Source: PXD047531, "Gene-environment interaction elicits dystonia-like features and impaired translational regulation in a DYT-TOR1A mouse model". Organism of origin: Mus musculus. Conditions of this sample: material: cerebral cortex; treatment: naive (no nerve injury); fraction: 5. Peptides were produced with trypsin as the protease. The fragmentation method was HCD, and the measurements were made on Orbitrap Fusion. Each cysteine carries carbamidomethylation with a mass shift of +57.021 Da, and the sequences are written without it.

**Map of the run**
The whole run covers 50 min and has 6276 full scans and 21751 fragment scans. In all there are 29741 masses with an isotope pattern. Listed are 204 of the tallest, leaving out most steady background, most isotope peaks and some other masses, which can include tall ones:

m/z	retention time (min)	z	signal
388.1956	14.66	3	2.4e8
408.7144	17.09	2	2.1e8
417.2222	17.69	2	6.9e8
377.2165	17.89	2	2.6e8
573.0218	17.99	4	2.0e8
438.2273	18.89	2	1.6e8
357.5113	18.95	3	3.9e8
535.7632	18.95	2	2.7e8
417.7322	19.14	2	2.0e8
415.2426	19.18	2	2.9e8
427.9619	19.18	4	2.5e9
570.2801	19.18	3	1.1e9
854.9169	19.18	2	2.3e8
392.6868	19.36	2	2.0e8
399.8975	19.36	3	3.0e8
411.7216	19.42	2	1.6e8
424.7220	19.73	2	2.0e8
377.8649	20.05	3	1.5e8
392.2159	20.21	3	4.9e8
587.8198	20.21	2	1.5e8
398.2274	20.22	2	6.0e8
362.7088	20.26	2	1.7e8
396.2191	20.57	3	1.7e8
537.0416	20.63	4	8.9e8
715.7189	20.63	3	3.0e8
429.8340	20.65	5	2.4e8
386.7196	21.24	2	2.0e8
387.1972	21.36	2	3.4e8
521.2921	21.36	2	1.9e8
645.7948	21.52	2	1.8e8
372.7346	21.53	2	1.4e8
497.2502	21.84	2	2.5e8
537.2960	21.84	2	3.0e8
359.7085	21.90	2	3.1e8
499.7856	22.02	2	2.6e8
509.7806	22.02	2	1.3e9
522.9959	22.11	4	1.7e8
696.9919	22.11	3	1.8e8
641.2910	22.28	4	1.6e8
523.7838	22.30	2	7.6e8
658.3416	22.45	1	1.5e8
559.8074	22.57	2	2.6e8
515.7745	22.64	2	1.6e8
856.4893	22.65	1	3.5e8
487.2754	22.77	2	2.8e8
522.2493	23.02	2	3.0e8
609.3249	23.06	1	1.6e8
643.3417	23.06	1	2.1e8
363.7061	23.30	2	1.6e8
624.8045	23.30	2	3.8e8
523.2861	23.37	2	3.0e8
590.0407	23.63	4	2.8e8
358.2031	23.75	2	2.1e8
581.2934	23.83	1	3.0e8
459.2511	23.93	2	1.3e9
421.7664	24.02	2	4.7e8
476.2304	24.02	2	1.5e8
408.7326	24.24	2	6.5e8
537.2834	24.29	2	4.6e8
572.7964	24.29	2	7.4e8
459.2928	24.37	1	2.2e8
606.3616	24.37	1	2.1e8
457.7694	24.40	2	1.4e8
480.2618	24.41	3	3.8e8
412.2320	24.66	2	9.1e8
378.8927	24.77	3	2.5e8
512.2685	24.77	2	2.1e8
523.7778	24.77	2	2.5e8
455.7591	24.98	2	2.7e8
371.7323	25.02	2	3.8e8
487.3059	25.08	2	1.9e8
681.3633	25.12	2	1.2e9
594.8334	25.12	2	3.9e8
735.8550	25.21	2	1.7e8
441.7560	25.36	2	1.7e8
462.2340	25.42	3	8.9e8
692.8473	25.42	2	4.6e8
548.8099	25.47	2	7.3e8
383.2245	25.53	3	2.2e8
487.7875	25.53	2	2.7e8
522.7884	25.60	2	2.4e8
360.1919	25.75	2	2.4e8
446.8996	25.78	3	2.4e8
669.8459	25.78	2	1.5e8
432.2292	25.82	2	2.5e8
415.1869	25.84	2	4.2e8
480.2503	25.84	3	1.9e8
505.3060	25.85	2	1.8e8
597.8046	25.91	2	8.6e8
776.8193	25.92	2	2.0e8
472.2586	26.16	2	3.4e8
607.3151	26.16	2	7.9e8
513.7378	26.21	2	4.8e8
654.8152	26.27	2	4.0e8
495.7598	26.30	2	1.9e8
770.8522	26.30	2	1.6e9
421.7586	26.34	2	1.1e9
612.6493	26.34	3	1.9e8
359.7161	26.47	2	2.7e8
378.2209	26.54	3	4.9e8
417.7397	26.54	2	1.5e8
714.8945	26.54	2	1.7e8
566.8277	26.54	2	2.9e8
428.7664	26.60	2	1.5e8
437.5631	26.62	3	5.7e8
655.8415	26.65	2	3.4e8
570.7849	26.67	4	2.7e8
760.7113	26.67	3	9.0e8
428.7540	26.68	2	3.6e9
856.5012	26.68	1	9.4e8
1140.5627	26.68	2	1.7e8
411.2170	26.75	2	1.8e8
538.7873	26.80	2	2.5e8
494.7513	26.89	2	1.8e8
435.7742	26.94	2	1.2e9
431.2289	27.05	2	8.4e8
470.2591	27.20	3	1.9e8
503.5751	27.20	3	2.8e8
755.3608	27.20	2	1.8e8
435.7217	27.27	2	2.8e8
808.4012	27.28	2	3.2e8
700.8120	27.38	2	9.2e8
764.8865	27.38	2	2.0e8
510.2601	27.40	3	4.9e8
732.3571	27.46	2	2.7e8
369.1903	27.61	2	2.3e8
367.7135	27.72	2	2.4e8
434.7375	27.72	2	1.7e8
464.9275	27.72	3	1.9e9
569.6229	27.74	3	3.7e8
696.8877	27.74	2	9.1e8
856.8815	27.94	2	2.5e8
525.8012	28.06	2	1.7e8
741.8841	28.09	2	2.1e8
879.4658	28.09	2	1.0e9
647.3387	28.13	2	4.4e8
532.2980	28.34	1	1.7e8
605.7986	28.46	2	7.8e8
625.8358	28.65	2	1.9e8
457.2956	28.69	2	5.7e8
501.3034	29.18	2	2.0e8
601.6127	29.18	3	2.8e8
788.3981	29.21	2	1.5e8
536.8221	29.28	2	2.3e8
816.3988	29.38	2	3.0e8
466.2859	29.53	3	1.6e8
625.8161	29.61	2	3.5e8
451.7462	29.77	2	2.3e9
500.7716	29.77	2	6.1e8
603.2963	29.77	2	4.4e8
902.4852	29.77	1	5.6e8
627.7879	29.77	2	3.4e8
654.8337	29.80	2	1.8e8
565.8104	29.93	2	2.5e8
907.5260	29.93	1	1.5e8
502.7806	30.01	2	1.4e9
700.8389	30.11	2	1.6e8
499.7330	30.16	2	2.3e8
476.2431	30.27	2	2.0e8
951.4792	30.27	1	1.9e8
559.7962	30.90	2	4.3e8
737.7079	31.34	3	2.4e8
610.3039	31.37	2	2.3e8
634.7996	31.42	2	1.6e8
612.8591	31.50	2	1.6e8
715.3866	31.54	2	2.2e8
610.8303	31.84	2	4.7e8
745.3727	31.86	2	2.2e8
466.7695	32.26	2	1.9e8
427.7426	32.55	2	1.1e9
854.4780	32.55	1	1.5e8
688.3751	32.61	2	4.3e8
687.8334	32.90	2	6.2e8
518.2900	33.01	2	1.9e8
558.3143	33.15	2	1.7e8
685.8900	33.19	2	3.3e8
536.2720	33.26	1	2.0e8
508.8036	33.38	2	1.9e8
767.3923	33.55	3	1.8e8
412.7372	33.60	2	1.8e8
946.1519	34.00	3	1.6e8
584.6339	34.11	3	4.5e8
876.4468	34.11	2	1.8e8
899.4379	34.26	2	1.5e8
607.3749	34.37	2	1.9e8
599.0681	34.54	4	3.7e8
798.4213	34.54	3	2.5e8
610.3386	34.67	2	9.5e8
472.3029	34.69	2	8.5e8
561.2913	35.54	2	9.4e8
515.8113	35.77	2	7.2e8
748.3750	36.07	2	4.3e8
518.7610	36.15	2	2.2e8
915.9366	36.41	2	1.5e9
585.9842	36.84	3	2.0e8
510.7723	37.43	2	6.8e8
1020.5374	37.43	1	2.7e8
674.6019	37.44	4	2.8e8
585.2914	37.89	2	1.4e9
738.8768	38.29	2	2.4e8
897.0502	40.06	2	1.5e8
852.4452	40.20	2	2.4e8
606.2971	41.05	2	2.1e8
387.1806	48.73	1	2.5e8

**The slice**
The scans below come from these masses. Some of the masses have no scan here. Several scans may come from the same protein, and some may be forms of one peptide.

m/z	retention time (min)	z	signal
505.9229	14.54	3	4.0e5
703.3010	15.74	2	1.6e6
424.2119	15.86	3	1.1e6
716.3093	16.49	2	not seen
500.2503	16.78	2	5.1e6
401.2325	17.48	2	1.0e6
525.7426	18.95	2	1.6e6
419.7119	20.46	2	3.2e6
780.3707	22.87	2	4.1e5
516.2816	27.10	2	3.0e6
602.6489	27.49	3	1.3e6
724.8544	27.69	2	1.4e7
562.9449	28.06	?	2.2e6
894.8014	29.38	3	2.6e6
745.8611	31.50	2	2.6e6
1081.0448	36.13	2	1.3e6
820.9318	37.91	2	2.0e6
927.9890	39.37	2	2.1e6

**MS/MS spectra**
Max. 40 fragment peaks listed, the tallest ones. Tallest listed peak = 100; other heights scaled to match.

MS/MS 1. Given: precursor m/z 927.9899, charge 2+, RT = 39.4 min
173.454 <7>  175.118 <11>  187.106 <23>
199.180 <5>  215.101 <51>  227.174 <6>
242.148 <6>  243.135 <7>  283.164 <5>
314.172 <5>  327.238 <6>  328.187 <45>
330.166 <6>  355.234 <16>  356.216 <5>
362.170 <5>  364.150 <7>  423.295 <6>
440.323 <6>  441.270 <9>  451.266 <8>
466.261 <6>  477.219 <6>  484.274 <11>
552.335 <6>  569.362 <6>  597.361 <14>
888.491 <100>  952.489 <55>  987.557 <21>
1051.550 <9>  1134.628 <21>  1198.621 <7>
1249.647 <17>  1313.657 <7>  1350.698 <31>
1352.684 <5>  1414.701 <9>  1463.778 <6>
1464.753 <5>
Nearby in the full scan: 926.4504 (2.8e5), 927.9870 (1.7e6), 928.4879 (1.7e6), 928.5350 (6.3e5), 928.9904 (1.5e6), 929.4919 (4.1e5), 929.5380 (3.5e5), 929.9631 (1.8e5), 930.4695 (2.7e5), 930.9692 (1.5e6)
Candidate: DVLLTDFVPSM[Oxidation]AVYIR
Estimated probability: 0.99
From: Dehydrogenase/reductase SDR family member 7B (Dhrs7b, Q99J47)
Annotation: y1 (175.12) | y3 (451.27) | y8 (952.49) | y9 (1051.55) | y10 (1198.62) | y11 (1313.66) | y12 (1414.70) | b2 (215.10) | b3 (328.19) | b4 (441.27) | y8-CH4SO (888.49) | y9-CH4SO (987.56) | y10-CH4SO (1134.63) | y11-CH4SO (1249.65) | y12-CH4SO (1350.70) | y13-CH4SO (1463.78) | a2 (187.11) | int LTD (330.17) | int DFV (362.17) | int TDF (364.15)

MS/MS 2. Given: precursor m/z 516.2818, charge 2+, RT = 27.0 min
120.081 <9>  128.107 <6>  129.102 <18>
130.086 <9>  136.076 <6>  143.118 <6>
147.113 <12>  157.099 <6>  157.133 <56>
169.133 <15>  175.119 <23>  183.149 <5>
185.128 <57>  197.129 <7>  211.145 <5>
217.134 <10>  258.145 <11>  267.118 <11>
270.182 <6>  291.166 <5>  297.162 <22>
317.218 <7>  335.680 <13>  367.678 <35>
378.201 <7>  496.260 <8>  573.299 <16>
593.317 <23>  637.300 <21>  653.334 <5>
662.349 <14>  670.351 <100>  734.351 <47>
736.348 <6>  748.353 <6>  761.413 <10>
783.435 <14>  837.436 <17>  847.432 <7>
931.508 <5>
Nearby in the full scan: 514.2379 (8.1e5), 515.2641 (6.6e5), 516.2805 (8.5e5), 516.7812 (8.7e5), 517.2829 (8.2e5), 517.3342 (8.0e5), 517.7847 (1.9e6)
Candidate: ALLPSM[Oxidation]VER
Estimated probability: 0.99
From: Dehydrogenase/reductase SDR family member 7B (Dhrs7b, Q99J47)
Annotation: y1 (175.12) | y5 (637.30) | y6 (734.35) | y6^2 (367.68) | y7 (847.43) | b2 (185.13) | y5-CH4SO (573.30) | y6-CH4SO (670.35) | y6-CH4SO^2 (335.68) | y7-CH4SO (783.44) | a2 (157.13)

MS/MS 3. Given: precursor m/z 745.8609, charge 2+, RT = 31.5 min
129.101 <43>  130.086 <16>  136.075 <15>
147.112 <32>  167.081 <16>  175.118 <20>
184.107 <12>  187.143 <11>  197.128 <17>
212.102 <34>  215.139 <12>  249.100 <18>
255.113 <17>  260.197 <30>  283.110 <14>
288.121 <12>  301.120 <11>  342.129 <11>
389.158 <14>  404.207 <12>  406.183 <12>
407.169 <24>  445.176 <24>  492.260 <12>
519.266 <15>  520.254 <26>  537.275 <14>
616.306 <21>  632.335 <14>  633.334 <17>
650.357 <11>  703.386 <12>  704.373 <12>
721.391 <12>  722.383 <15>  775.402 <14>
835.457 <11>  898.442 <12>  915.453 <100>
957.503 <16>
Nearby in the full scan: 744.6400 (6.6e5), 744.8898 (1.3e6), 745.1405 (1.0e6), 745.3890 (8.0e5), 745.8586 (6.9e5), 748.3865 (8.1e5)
Candidate: [Acetyl]-EFGSLPTTPSEQR
Estimated probability: 0.35
From: Syntaxin-7 (Stx7, O70439), if the peptide is right
Annotation: y1 (175.12) | y5 (616.31) | y8 (915.45) | y8-NH3 (898.44) | b2-H2O (301.12) | b4-H2O (445.18)

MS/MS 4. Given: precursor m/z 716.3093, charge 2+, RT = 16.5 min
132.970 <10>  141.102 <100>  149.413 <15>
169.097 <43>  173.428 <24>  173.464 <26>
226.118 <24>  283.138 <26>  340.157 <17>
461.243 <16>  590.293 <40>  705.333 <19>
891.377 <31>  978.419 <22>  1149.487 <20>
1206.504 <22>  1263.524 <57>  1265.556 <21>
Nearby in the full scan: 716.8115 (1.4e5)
Candidate: [Delta:H(2)C(2)]-AAGGGGGSGEDEAQSR
Estimated probability: 0.85
From: Golgi phosphoprotein 3 (Golph3, Q9CRA5)
Annotation: y4 (461.24) | y5 (590.29) | y8 (891.38) | y9 (978.42) | y12 (1149.49) | y13 (1206.50) | y14 (1263.52) | b2 (169.10) | b3 (226.12) | b4 (283.14) | b5 (340.16) | a2 (141.10)

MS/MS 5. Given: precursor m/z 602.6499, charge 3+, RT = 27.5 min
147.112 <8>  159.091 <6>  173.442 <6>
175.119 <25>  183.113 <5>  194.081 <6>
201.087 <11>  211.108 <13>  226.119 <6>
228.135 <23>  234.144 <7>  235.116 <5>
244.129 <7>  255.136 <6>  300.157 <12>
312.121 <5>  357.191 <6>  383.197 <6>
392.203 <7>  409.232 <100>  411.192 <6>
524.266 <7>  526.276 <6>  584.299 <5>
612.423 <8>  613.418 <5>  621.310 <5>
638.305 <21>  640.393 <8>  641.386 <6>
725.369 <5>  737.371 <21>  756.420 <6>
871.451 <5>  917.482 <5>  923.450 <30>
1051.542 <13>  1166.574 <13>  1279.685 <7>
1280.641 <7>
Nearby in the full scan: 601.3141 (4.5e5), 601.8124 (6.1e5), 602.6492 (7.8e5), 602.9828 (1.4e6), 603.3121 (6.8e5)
Candidate: VQEAVLDKWVNDPHR
Estimated probability: 0.99
From: Golgi phosphoprotein 3 (Golph3, Q9CRA5)
Annotation: y1 (175.12) | y3 (409.23) | y5 (638.31) | y6 (737.37) | y7 (923.45) | y8 (1051.54) | y8^2 (526.28) | y9 (1166.57) | b2 (228.14) | y3-NH3 (392.20) | b2-NH3 (211.11) | b4-NH3 (411.19) | int EA (201.09) | int DK (244.13) | int EAV (300.16) | immonium W (159.09)

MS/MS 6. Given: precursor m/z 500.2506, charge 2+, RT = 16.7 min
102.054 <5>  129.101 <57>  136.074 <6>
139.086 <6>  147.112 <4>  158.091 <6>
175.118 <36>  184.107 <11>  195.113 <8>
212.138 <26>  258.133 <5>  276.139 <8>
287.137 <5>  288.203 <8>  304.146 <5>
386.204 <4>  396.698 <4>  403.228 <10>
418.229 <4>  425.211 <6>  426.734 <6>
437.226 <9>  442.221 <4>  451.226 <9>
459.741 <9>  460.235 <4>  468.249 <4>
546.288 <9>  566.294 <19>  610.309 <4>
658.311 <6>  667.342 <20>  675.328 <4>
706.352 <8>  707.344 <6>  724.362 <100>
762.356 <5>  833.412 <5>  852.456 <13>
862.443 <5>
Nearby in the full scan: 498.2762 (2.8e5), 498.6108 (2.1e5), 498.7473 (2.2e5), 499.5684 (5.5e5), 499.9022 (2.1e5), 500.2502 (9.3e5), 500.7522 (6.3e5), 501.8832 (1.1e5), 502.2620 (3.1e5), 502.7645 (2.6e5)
Candidate: M[Oxidation]KGTYVER
Estimated probability: 0.99
From: U1 small nuclear ribonucleoprotein A (Snrpa, Q62189)
Annotation: y1 (175.12) | y3 (403.23) | y4 (566.29) | y5 (667.34) | y6 (724.36) | y7 (852.46) | y7^2 (426.73) | b2 (276.14) | y1-NH3 (158.09) | y2-NH3 (287.14) | y3-NH3 (386.20) | y6-H2O (706.35) | y6-NH3 (707.34) | b2-CH4SO (212.14) | parent-CH4SO^2 (468.25) | immonium E (102.05) | immonium Y (136.07)

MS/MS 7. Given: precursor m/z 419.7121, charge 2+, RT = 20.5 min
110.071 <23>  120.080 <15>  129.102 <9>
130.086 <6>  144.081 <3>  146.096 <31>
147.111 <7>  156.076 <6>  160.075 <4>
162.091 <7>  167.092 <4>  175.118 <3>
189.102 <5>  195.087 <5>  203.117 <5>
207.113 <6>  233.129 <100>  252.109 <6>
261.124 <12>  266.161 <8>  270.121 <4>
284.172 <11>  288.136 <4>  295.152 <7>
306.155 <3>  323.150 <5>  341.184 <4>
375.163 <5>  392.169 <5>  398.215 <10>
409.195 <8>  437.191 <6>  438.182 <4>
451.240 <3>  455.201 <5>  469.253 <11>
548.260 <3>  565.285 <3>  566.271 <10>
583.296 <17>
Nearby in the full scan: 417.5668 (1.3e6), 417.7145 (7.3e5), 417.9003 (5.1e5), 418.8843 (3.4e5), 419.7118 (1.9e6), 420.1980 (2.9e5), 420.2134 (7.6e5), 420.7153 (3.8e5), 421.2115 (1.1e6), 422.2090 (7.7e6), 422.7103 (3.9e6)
Candidate: no confident match

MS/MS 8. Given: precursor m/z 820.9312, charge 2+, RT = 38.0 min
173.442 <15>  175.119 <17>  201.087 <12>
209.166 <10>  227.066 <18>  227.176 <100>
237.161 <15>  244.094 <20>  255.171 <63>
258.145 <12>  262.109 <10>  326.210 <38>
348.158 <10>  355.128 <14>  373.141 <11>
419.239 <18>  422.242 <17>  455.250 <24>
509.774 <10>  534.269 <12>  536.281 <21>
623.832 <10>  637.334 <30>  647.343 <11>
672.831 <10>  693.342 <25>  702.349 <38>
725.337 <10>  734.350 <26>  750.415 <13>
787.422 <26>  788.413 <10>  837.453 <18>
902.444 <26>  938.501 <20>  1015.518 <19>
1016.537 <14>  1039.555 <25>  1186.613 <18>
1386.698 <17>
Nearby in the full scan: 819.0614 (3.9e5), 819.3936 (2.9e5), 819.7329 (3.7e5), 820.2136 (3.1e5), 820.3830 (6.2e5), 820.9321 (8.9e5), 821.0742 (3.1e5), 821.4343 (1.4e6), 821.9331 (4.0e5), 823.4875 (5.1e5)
Candidate: [Acetyl]-LVAEFTTSLTNFQK
Estimated probability: 0.85
From: Syntaxin-7 (Stx7, O70439)
Annotation: y3 (422.24) | y4 (536.28) | y5 (637.33) | y6 (750.42) | y7 (837.45) | y8 (938.50) | y9 (1039.56) | y10 (1186.61) | y12 (1386.70) | b2 (255.17) | b3 (326.21) | b4 (455.25) | y2-NH3 (258.15) | b2-H2O (237.16) | a2 (227.18) | int AE (201.09) | int AEF (348.16)

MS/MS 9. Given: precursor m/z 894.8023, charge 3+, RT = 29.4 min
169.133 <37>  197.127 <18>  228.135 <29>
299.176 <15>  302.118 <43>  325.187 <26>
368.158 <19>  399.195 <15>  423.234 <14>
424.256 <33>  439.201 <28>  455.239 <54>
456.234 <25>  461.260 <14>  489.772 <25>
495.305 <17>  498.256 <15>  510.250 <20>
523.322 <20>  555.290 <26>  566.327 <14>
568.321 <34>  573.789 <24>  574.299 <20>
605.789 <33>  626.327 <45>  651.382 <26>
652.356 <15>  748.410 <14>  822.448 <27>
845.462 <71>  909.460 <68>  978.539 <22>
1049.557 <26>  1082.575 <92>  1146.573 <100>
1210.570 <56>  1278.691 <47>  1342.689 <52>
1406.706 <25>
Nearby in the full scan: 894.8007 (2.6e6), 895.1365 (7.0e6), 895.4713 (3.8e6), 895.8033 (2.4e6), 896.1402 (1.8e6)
Candidate: AVQGGAAAPVVGAVQPVPGM[Oxidation]PPM[Oxidation]PQAPR
Estimated probability: 0.90
From: U1 small nuclear ribonucleoprotein A (Snrpa, Q62189)
Annotation: y5 (568.32) | y8 (909.46) | y8^2 (455.24) | y11 (1210.57) | y11^2 (605.79) | y13 (1406.71) | b3 (299.18) | b7 (555.29) | b8 (626.33) | b10 (822.45) | b12 (978.54) | y7-CH4SO (748.41) | y8-CH4SO (845.46) | y8-CH4SO^2 (423.23) | y11-CH4SO (1146.57) | y11-CH4SO^2 (573.79) | y13-CH4SO (1342.69) | int VGA (228.14) | int PGM[Oxidation] (302.12) | int VQP (325.19) | int VQPV (424.26) | int PPM[Oxidation]P (439.20) | int PVVGAV (523.32)

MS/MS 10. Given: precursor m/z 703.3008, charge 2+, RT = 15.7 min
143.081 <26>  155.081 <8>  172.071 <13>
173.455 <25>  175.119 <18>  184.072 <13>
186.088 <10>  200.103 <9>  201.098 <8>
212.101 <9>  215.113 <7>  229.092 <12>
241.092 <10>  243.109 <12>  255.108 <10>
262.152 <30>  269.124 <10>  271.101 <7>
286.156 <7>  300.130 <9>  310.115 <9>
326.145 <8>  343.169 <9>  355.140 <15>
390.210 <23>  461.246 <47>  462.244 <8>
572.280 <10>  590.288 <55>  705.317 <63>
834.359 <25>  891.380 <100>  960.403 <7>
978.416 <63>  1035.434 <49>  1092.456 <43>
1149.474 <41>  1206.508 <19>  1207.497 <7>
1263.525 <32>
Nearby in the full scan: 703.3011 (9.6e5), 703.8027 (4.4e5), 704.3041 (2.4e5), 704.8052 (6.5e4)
Compared with scan 4, this peptide measures about 26.02 Da lighter. Shared peaks include scan 4's y4, y5, y8, y9, y12, y13 and y14. Moved by the same mass: that scan's b2 to 143.08, b3 to 200.10.
Candidate: AAGGGGGSGEDEAQSR
Estimated probability: 0.99
From: Golgi phosphoprotein 3 (Golph3, Q9CRA5)
Annotation: y1 (175.12) | y2 (262.15) | y3 (390.21) | y4 (461.25) | y5 (590.29) | y6 (705.32) | y7 (834.36) | y8 (891.38) | y9 (978.42) | y10 (1035.43) | y11 (1092.46) | y12 (1149.47) | y13 (1206.51) | y14 (1263.53) | b2 (143.08) | b3 (200.10) | y5-H2O (572.28) | y9-H2O (960.40) | int GGG (172.07) | int AGG (186.09) | int GGGG (229.09) | int AGGG (243.11)

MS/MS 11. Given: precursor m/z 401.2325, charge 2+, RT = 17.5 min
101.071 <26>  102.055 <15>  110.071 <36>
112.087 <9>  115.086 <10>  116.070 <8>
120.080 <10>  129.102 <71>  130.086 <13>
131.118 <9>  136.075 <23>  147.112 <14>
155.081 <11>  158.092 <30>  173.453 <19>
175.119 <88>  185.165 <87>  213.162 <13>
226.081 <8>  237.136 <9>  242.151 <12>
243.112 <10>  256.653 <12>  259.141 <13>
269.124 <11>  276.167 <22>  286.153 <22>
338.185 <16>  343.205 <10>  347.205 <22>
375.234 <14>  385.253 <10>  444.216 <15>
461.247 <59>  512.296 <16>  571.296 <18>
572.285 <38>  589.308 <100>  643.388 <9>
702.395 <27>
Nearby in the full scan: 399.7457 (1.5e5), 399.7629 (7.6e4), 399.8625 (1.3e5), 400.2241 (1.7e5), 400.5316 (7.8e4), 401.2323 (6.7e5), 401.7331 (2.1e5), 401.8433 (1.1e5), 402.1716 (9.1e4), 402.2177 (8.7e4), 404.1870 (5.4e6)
Candidate: VLQNATR
Estimated probability: 0.99
From: ELMO domain-containing protein 2 (Elmod2, Q8BGF6)
Annotation: y1 (175.12) | y2 (276.17) | y3 (347.21) | y4 (461.25) | y5 (589.31) | y6 (702.40) | b2 (213.16) | y1-NH3 (158.09) | y2-NH3 (259.14) | y4-NH3 (444.22) | y5-H2O (571.30) | y5-NH3 (572.29) | y5-H2O^2 (286.15) | a2 (185.17) | int LQ (242.15) | int QN (243.11) | immonium Q (101.07) | immonium R-NH3 (112.09)

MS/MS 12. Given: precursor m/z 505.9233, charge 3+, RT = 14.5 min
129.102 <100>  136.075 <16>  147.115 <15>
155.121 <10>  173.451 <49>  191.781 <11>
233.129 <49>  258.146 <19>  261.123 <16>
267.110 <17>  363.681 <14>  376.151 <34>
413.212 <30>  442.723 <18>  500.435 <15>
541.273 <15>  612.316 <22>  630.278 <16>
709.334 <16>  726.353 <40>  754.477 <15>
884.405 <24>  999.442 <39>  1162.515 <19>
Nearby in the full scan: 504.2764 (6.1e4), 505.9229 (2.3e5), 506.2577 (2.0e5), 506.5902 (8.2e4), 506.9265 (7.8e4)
Candidate: KKPYDSANAQHEK
Estimated probability: 0.99
From: ELMO domain-containing protein 2 (Elmod2, Q8BGF6)
Annotation: y1 (147.12) | y3 (413.21) | y4 (541.27) | y5 (612.32) | y6 (726.35) | y6^2 (363.68) | y8 (884.41) | y8^2 (442.72) | y9 (999.44) | y10 (1162.52) | y11^2 (630.28) | b2^2 (129.10) | y2-H2O (258.15) | y6-NH3 (709.33) | int PY-CO (233.13) | int PY (261.12) | int HE (267.11) | int PYD (376.15) | immonium Y (136.08)

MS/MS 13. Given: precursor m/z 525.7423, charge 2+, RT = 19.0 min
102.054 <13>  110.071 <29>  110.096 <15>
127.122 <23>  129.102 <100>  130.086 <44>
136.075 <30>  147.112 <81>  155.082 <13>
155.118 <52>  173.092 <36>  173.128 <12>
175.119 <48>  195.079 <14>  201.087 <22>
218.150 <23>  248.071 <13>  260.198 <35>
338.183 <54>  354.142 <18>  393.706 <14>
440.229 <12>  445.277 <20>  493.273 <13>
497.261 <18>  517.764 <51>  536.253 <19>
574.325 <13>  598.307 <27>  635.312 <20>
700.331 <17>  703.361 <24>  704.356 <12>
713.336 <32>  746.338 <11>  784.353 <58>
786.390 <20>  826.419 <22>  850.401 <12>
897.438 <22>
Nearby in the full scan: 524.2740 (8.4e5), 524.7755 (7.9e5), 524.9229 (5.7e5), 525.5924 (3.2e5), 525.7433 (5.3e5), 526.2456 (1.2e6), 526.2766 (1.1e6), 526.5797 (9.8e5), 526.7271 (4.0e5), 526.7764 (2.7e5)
Candidate: AEM[Oxidation]EEANIK
Estimated probability: 0.99
From: Dehydrogenase/reductase SDR family member 7B (Dhrs7b, Q99J47)
Annotation: y1 (147.11) | y2 (260.20) | y4 (445.28) | y5 (574.33) | y6 (703.36) | y7 (850.40) | b2 (201.09) | y1-H2O (129.10) | y1-NH3 (130.09) | a2 (173.09) | immonium E (102.05)
Probably co-isolated: ISCM[Oxidation]DKLDTGAGHR, 3+, precursor 526.25. Ions: y1 (175.12) | y5 (497.26) | y6 (598.31) | y7 (713.34) | y8 (826.42)

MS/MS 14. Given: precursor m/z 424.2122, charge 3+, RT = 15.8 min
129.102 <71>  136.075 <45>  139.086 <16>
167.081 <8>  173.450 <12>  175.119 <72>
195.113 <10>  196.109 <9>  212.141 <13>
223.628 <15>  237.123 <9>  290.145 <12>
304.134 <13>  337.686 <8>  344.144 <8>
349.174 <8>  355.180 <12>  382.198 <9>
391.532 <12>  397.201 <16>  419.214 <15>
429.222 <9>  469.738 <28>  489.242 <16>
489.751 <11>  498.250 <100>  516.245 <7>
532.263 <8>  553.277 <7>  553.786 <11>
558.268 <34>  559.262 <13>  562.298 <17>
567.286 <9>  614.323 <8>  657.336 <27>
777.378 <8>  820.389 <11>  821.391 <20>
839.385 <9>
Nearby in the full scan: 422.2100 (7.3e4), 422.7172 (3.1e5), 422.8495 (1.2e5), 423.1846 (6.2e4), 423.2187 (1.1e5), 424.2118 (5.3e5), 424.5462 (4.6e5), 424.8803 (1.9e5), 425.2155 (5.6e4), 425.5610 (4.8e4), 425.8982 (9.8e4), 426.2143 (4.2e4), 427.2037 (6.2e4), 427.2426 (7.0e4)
Candidate: M[Oxidation]KGTYVERDR
Estimated probability: 0.99
From: U1 small nuclear ribonucleoprotein A (Snrpa, Q62189)
Annotation: y1 (175.12) | y2 (290.15) | y3^2 (223.63) | y5^2 (337.69) | y6^2 (419.21) | y7^2 (469.74) | y8^2 (498.25) | y9^2 (562.30) | b3^2 (167.08) | y3-NH3 (429.22) | y4-NH3 (558.27) | y5-NH3 (657.34) | y6-NH3 (820.39) | y8-H2O^2 (489.24) | y9-NH3^2 (553.79) | b2-CH4SO (212.14) | immonium Y (136.08)

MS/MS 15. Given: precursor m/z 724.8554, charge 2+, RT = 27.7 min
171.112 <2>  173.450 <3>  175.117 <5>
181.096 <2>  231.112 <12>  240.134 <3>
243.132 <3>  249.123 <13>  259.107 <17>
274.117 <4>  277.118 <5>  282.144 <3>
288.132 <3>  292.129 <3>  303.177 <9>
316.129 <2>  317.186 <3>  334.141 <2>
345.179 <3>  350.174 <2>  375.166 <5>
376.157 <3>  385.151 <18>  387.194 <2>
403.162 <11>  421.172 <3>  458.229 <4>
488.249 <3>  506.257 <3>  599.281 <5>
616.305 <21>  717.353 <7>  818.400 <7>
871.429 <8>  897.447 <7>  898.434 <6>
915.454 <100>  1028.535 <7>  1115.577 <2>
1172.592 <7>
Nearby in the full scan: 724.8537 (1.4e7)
Candidate: EFGSLPTTPSEQR
Estimated probability: 0.99
From: Syntaxin-7 (Stx7, O70439)
Annotation: y1 (175.12) | y2 (303.18) | y5 (616.31) | y6 (717.35) | y7 (818.40) | y8 (915.45) | y8^2 (458.23) | y9 (1028.54) | y10 (1115.58) | y11 (1172.59) | b2 (277.12) | b3 (334.14) | b4 (421.17) | y5-NH3 (599.28) | y6-H2O^2 (350.17) | y8-H2O (897.45) | y8-NH3 (898.43) | y9-NH3^2 (506.26) | b2-H2O (259.11) | b3-H2O (316.13) | b4-H2O (403.16) | a2 (249.12) | int FGS-H2O (274.12) | int FGS (292.13)

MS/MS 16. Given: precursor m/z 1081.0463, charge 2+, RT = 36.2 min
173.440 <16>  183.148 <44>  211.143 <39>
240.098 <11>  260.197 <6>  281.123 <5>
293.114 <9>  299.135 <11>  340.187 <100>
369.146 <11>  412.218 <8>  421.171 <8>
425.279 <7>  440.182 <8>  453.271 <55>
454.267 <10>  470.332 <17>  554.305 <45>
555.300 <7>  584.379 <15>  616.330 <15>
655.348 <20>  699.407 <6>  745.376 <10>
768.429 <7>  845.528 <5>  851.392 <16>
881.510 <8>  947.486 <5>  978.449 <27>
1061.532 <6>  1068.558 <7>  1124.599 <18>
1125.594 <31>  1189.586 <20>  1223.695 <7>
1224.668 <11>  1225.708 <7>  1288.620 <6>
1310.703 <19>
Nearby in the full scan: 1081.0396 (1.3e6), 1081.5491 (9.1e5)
Candidate: [Gln->pyro-Glu]-QQEAPSNLSVNELLTPQGPR
Estimated probability: 0.99
From: a variant or close relative of non-specific serine/threonine protein kinase (Araf, E9Q0P8)
Annotation: y5 (554.31) | y6 (655.35) | y7 (768.43) | y8 (881.51) | y10 (1124.60) | y11 (1223.70) | y12 (1310.70) | b2 (240.10) | b3 (369.15) | b4 (440.18) | b8 (851.39) | int PSN-H2O (281.12) | int PSN (299.14) | int PSNL (412.22) | int LLTP (425.28)

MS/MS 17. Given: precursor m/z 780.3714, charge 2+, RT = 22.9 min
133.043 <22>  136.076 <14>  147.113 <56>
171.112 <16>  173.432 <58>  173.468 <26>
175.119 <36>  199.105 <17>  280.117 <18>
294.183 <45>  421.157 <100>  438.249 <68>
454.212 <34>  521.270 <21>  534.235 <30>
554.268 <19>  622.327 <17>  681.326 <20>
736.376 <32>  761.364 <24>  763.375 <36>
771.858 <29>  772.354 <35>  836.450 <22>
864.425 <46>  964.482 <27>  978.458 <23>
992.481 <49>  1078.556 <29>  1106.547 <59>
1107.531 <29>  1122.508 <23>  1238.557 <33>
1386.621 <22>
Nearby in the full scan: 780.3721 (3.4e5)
Candidate: [Gln->pyro-Glu]-QAVRPSNQQNCFK
Estimated probability: 0.99
From: Thrombospondin type-1 domain-containing protein 7A (Thsd7a, Q69ZU6)
Annotation: y1 (147.11) | y2 (294.18) | y3 (454.21) | y9 (1122.51) | b4 (438.25) | b6 (622.33) | b7 (736.38) | b8 (864.43) | b9 (992.48) | b10 (1106.55) | parent-NH3^2 (771.86) | int AV (171.11) | immonium C(cam) (133.04) | parent-NH3^2+i (772.35)

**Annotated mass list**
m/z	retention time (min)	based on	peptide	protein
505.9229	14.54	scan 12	KKPYDSANAQHEK	Elmod2
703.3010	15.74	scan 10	AAGGGGGSGEDEAQSR	Golph3
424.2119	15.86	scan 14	M[Oxidation]KGTYVERDR	Snrpa
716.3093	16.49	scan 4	[Delta:H(2)C(2)]-AAGGGGGSGEDEAQSR	Golph3
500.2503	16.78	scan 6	M[Oxidation]KGTYVER	Snrpa
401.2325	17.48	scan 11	VLQNATR	Elmod2
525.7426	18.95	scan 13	AEM[Oxidation]EEANIK	Dhrs7b
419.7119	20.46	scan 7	not assigned	-
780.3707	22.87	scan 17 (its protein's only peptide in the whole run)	[Gln->pyro-Glu]-QAVRPSNQQNCFK	Thsd7a (rests on one peptide)
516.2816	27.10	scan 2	ALLPSM[Oxidation]VER	Dhrs7b
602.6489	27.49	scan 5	VQEAVLDKWVNDPHR	Golph3
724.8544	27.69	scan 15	EFGSLPTTPSEQR	Stx7
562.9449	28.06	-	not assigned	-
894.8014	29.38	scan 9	AVQGGAAAPVVGAVQPVPGM[Oxidation]PPM[Oxidation]PQAPR	Snrpa
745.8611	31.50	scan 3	[Acetyl]-EFGSLPTTPSEQR (only a guess)	Stx7, if the peptide is right
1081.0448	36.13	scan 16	[Gln->pyro-Glu]-QQEAPSNLSVNELLTPQGPR	a variant or close relative of Araf
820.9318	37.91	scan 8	[Acetyl]-LVAEFTTSLTNFQK	Stx7
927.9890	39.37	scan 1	DVLLTDFVPSM[Oxidation]AVYIR	Dhrs7b

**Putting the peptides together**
- Scans 1, 2 and 13: 3 peptides of Dehydrogenase/reductase SDR family member 7B (Dhrs7b, Q99J47). These scans cover residues 174-182, 221-229 and 284-299 of its 323 residues.
- Scans 4, 5 and 10: 2 peptides of Golgi phosphoprotein 3 (Golph3, Q9CRA5). These scans cover residues 28-43 and 217-231 of its 298 residues.
- Scans 6, 9 and 14: 3 peptides of U1 small nuclear ribonucleoprotein A (Snrpa, Q62189). These scans cover residues 103-112 and 130-157 of its 287 residues.
- Scans 8 and 15: 2 peptides of Syntaxin-7 (Stx7, O70439). These scans cover residues 72-84 and 93-106 of its 261 residues. Scan 3 may belong here too.
- Scans 11 and 12: 2 peptides of ELMO domain-containing protein 2 (Elmod2, Q8BGF6). These scans cover residues 58-64 and 117-129 of its 293 residues.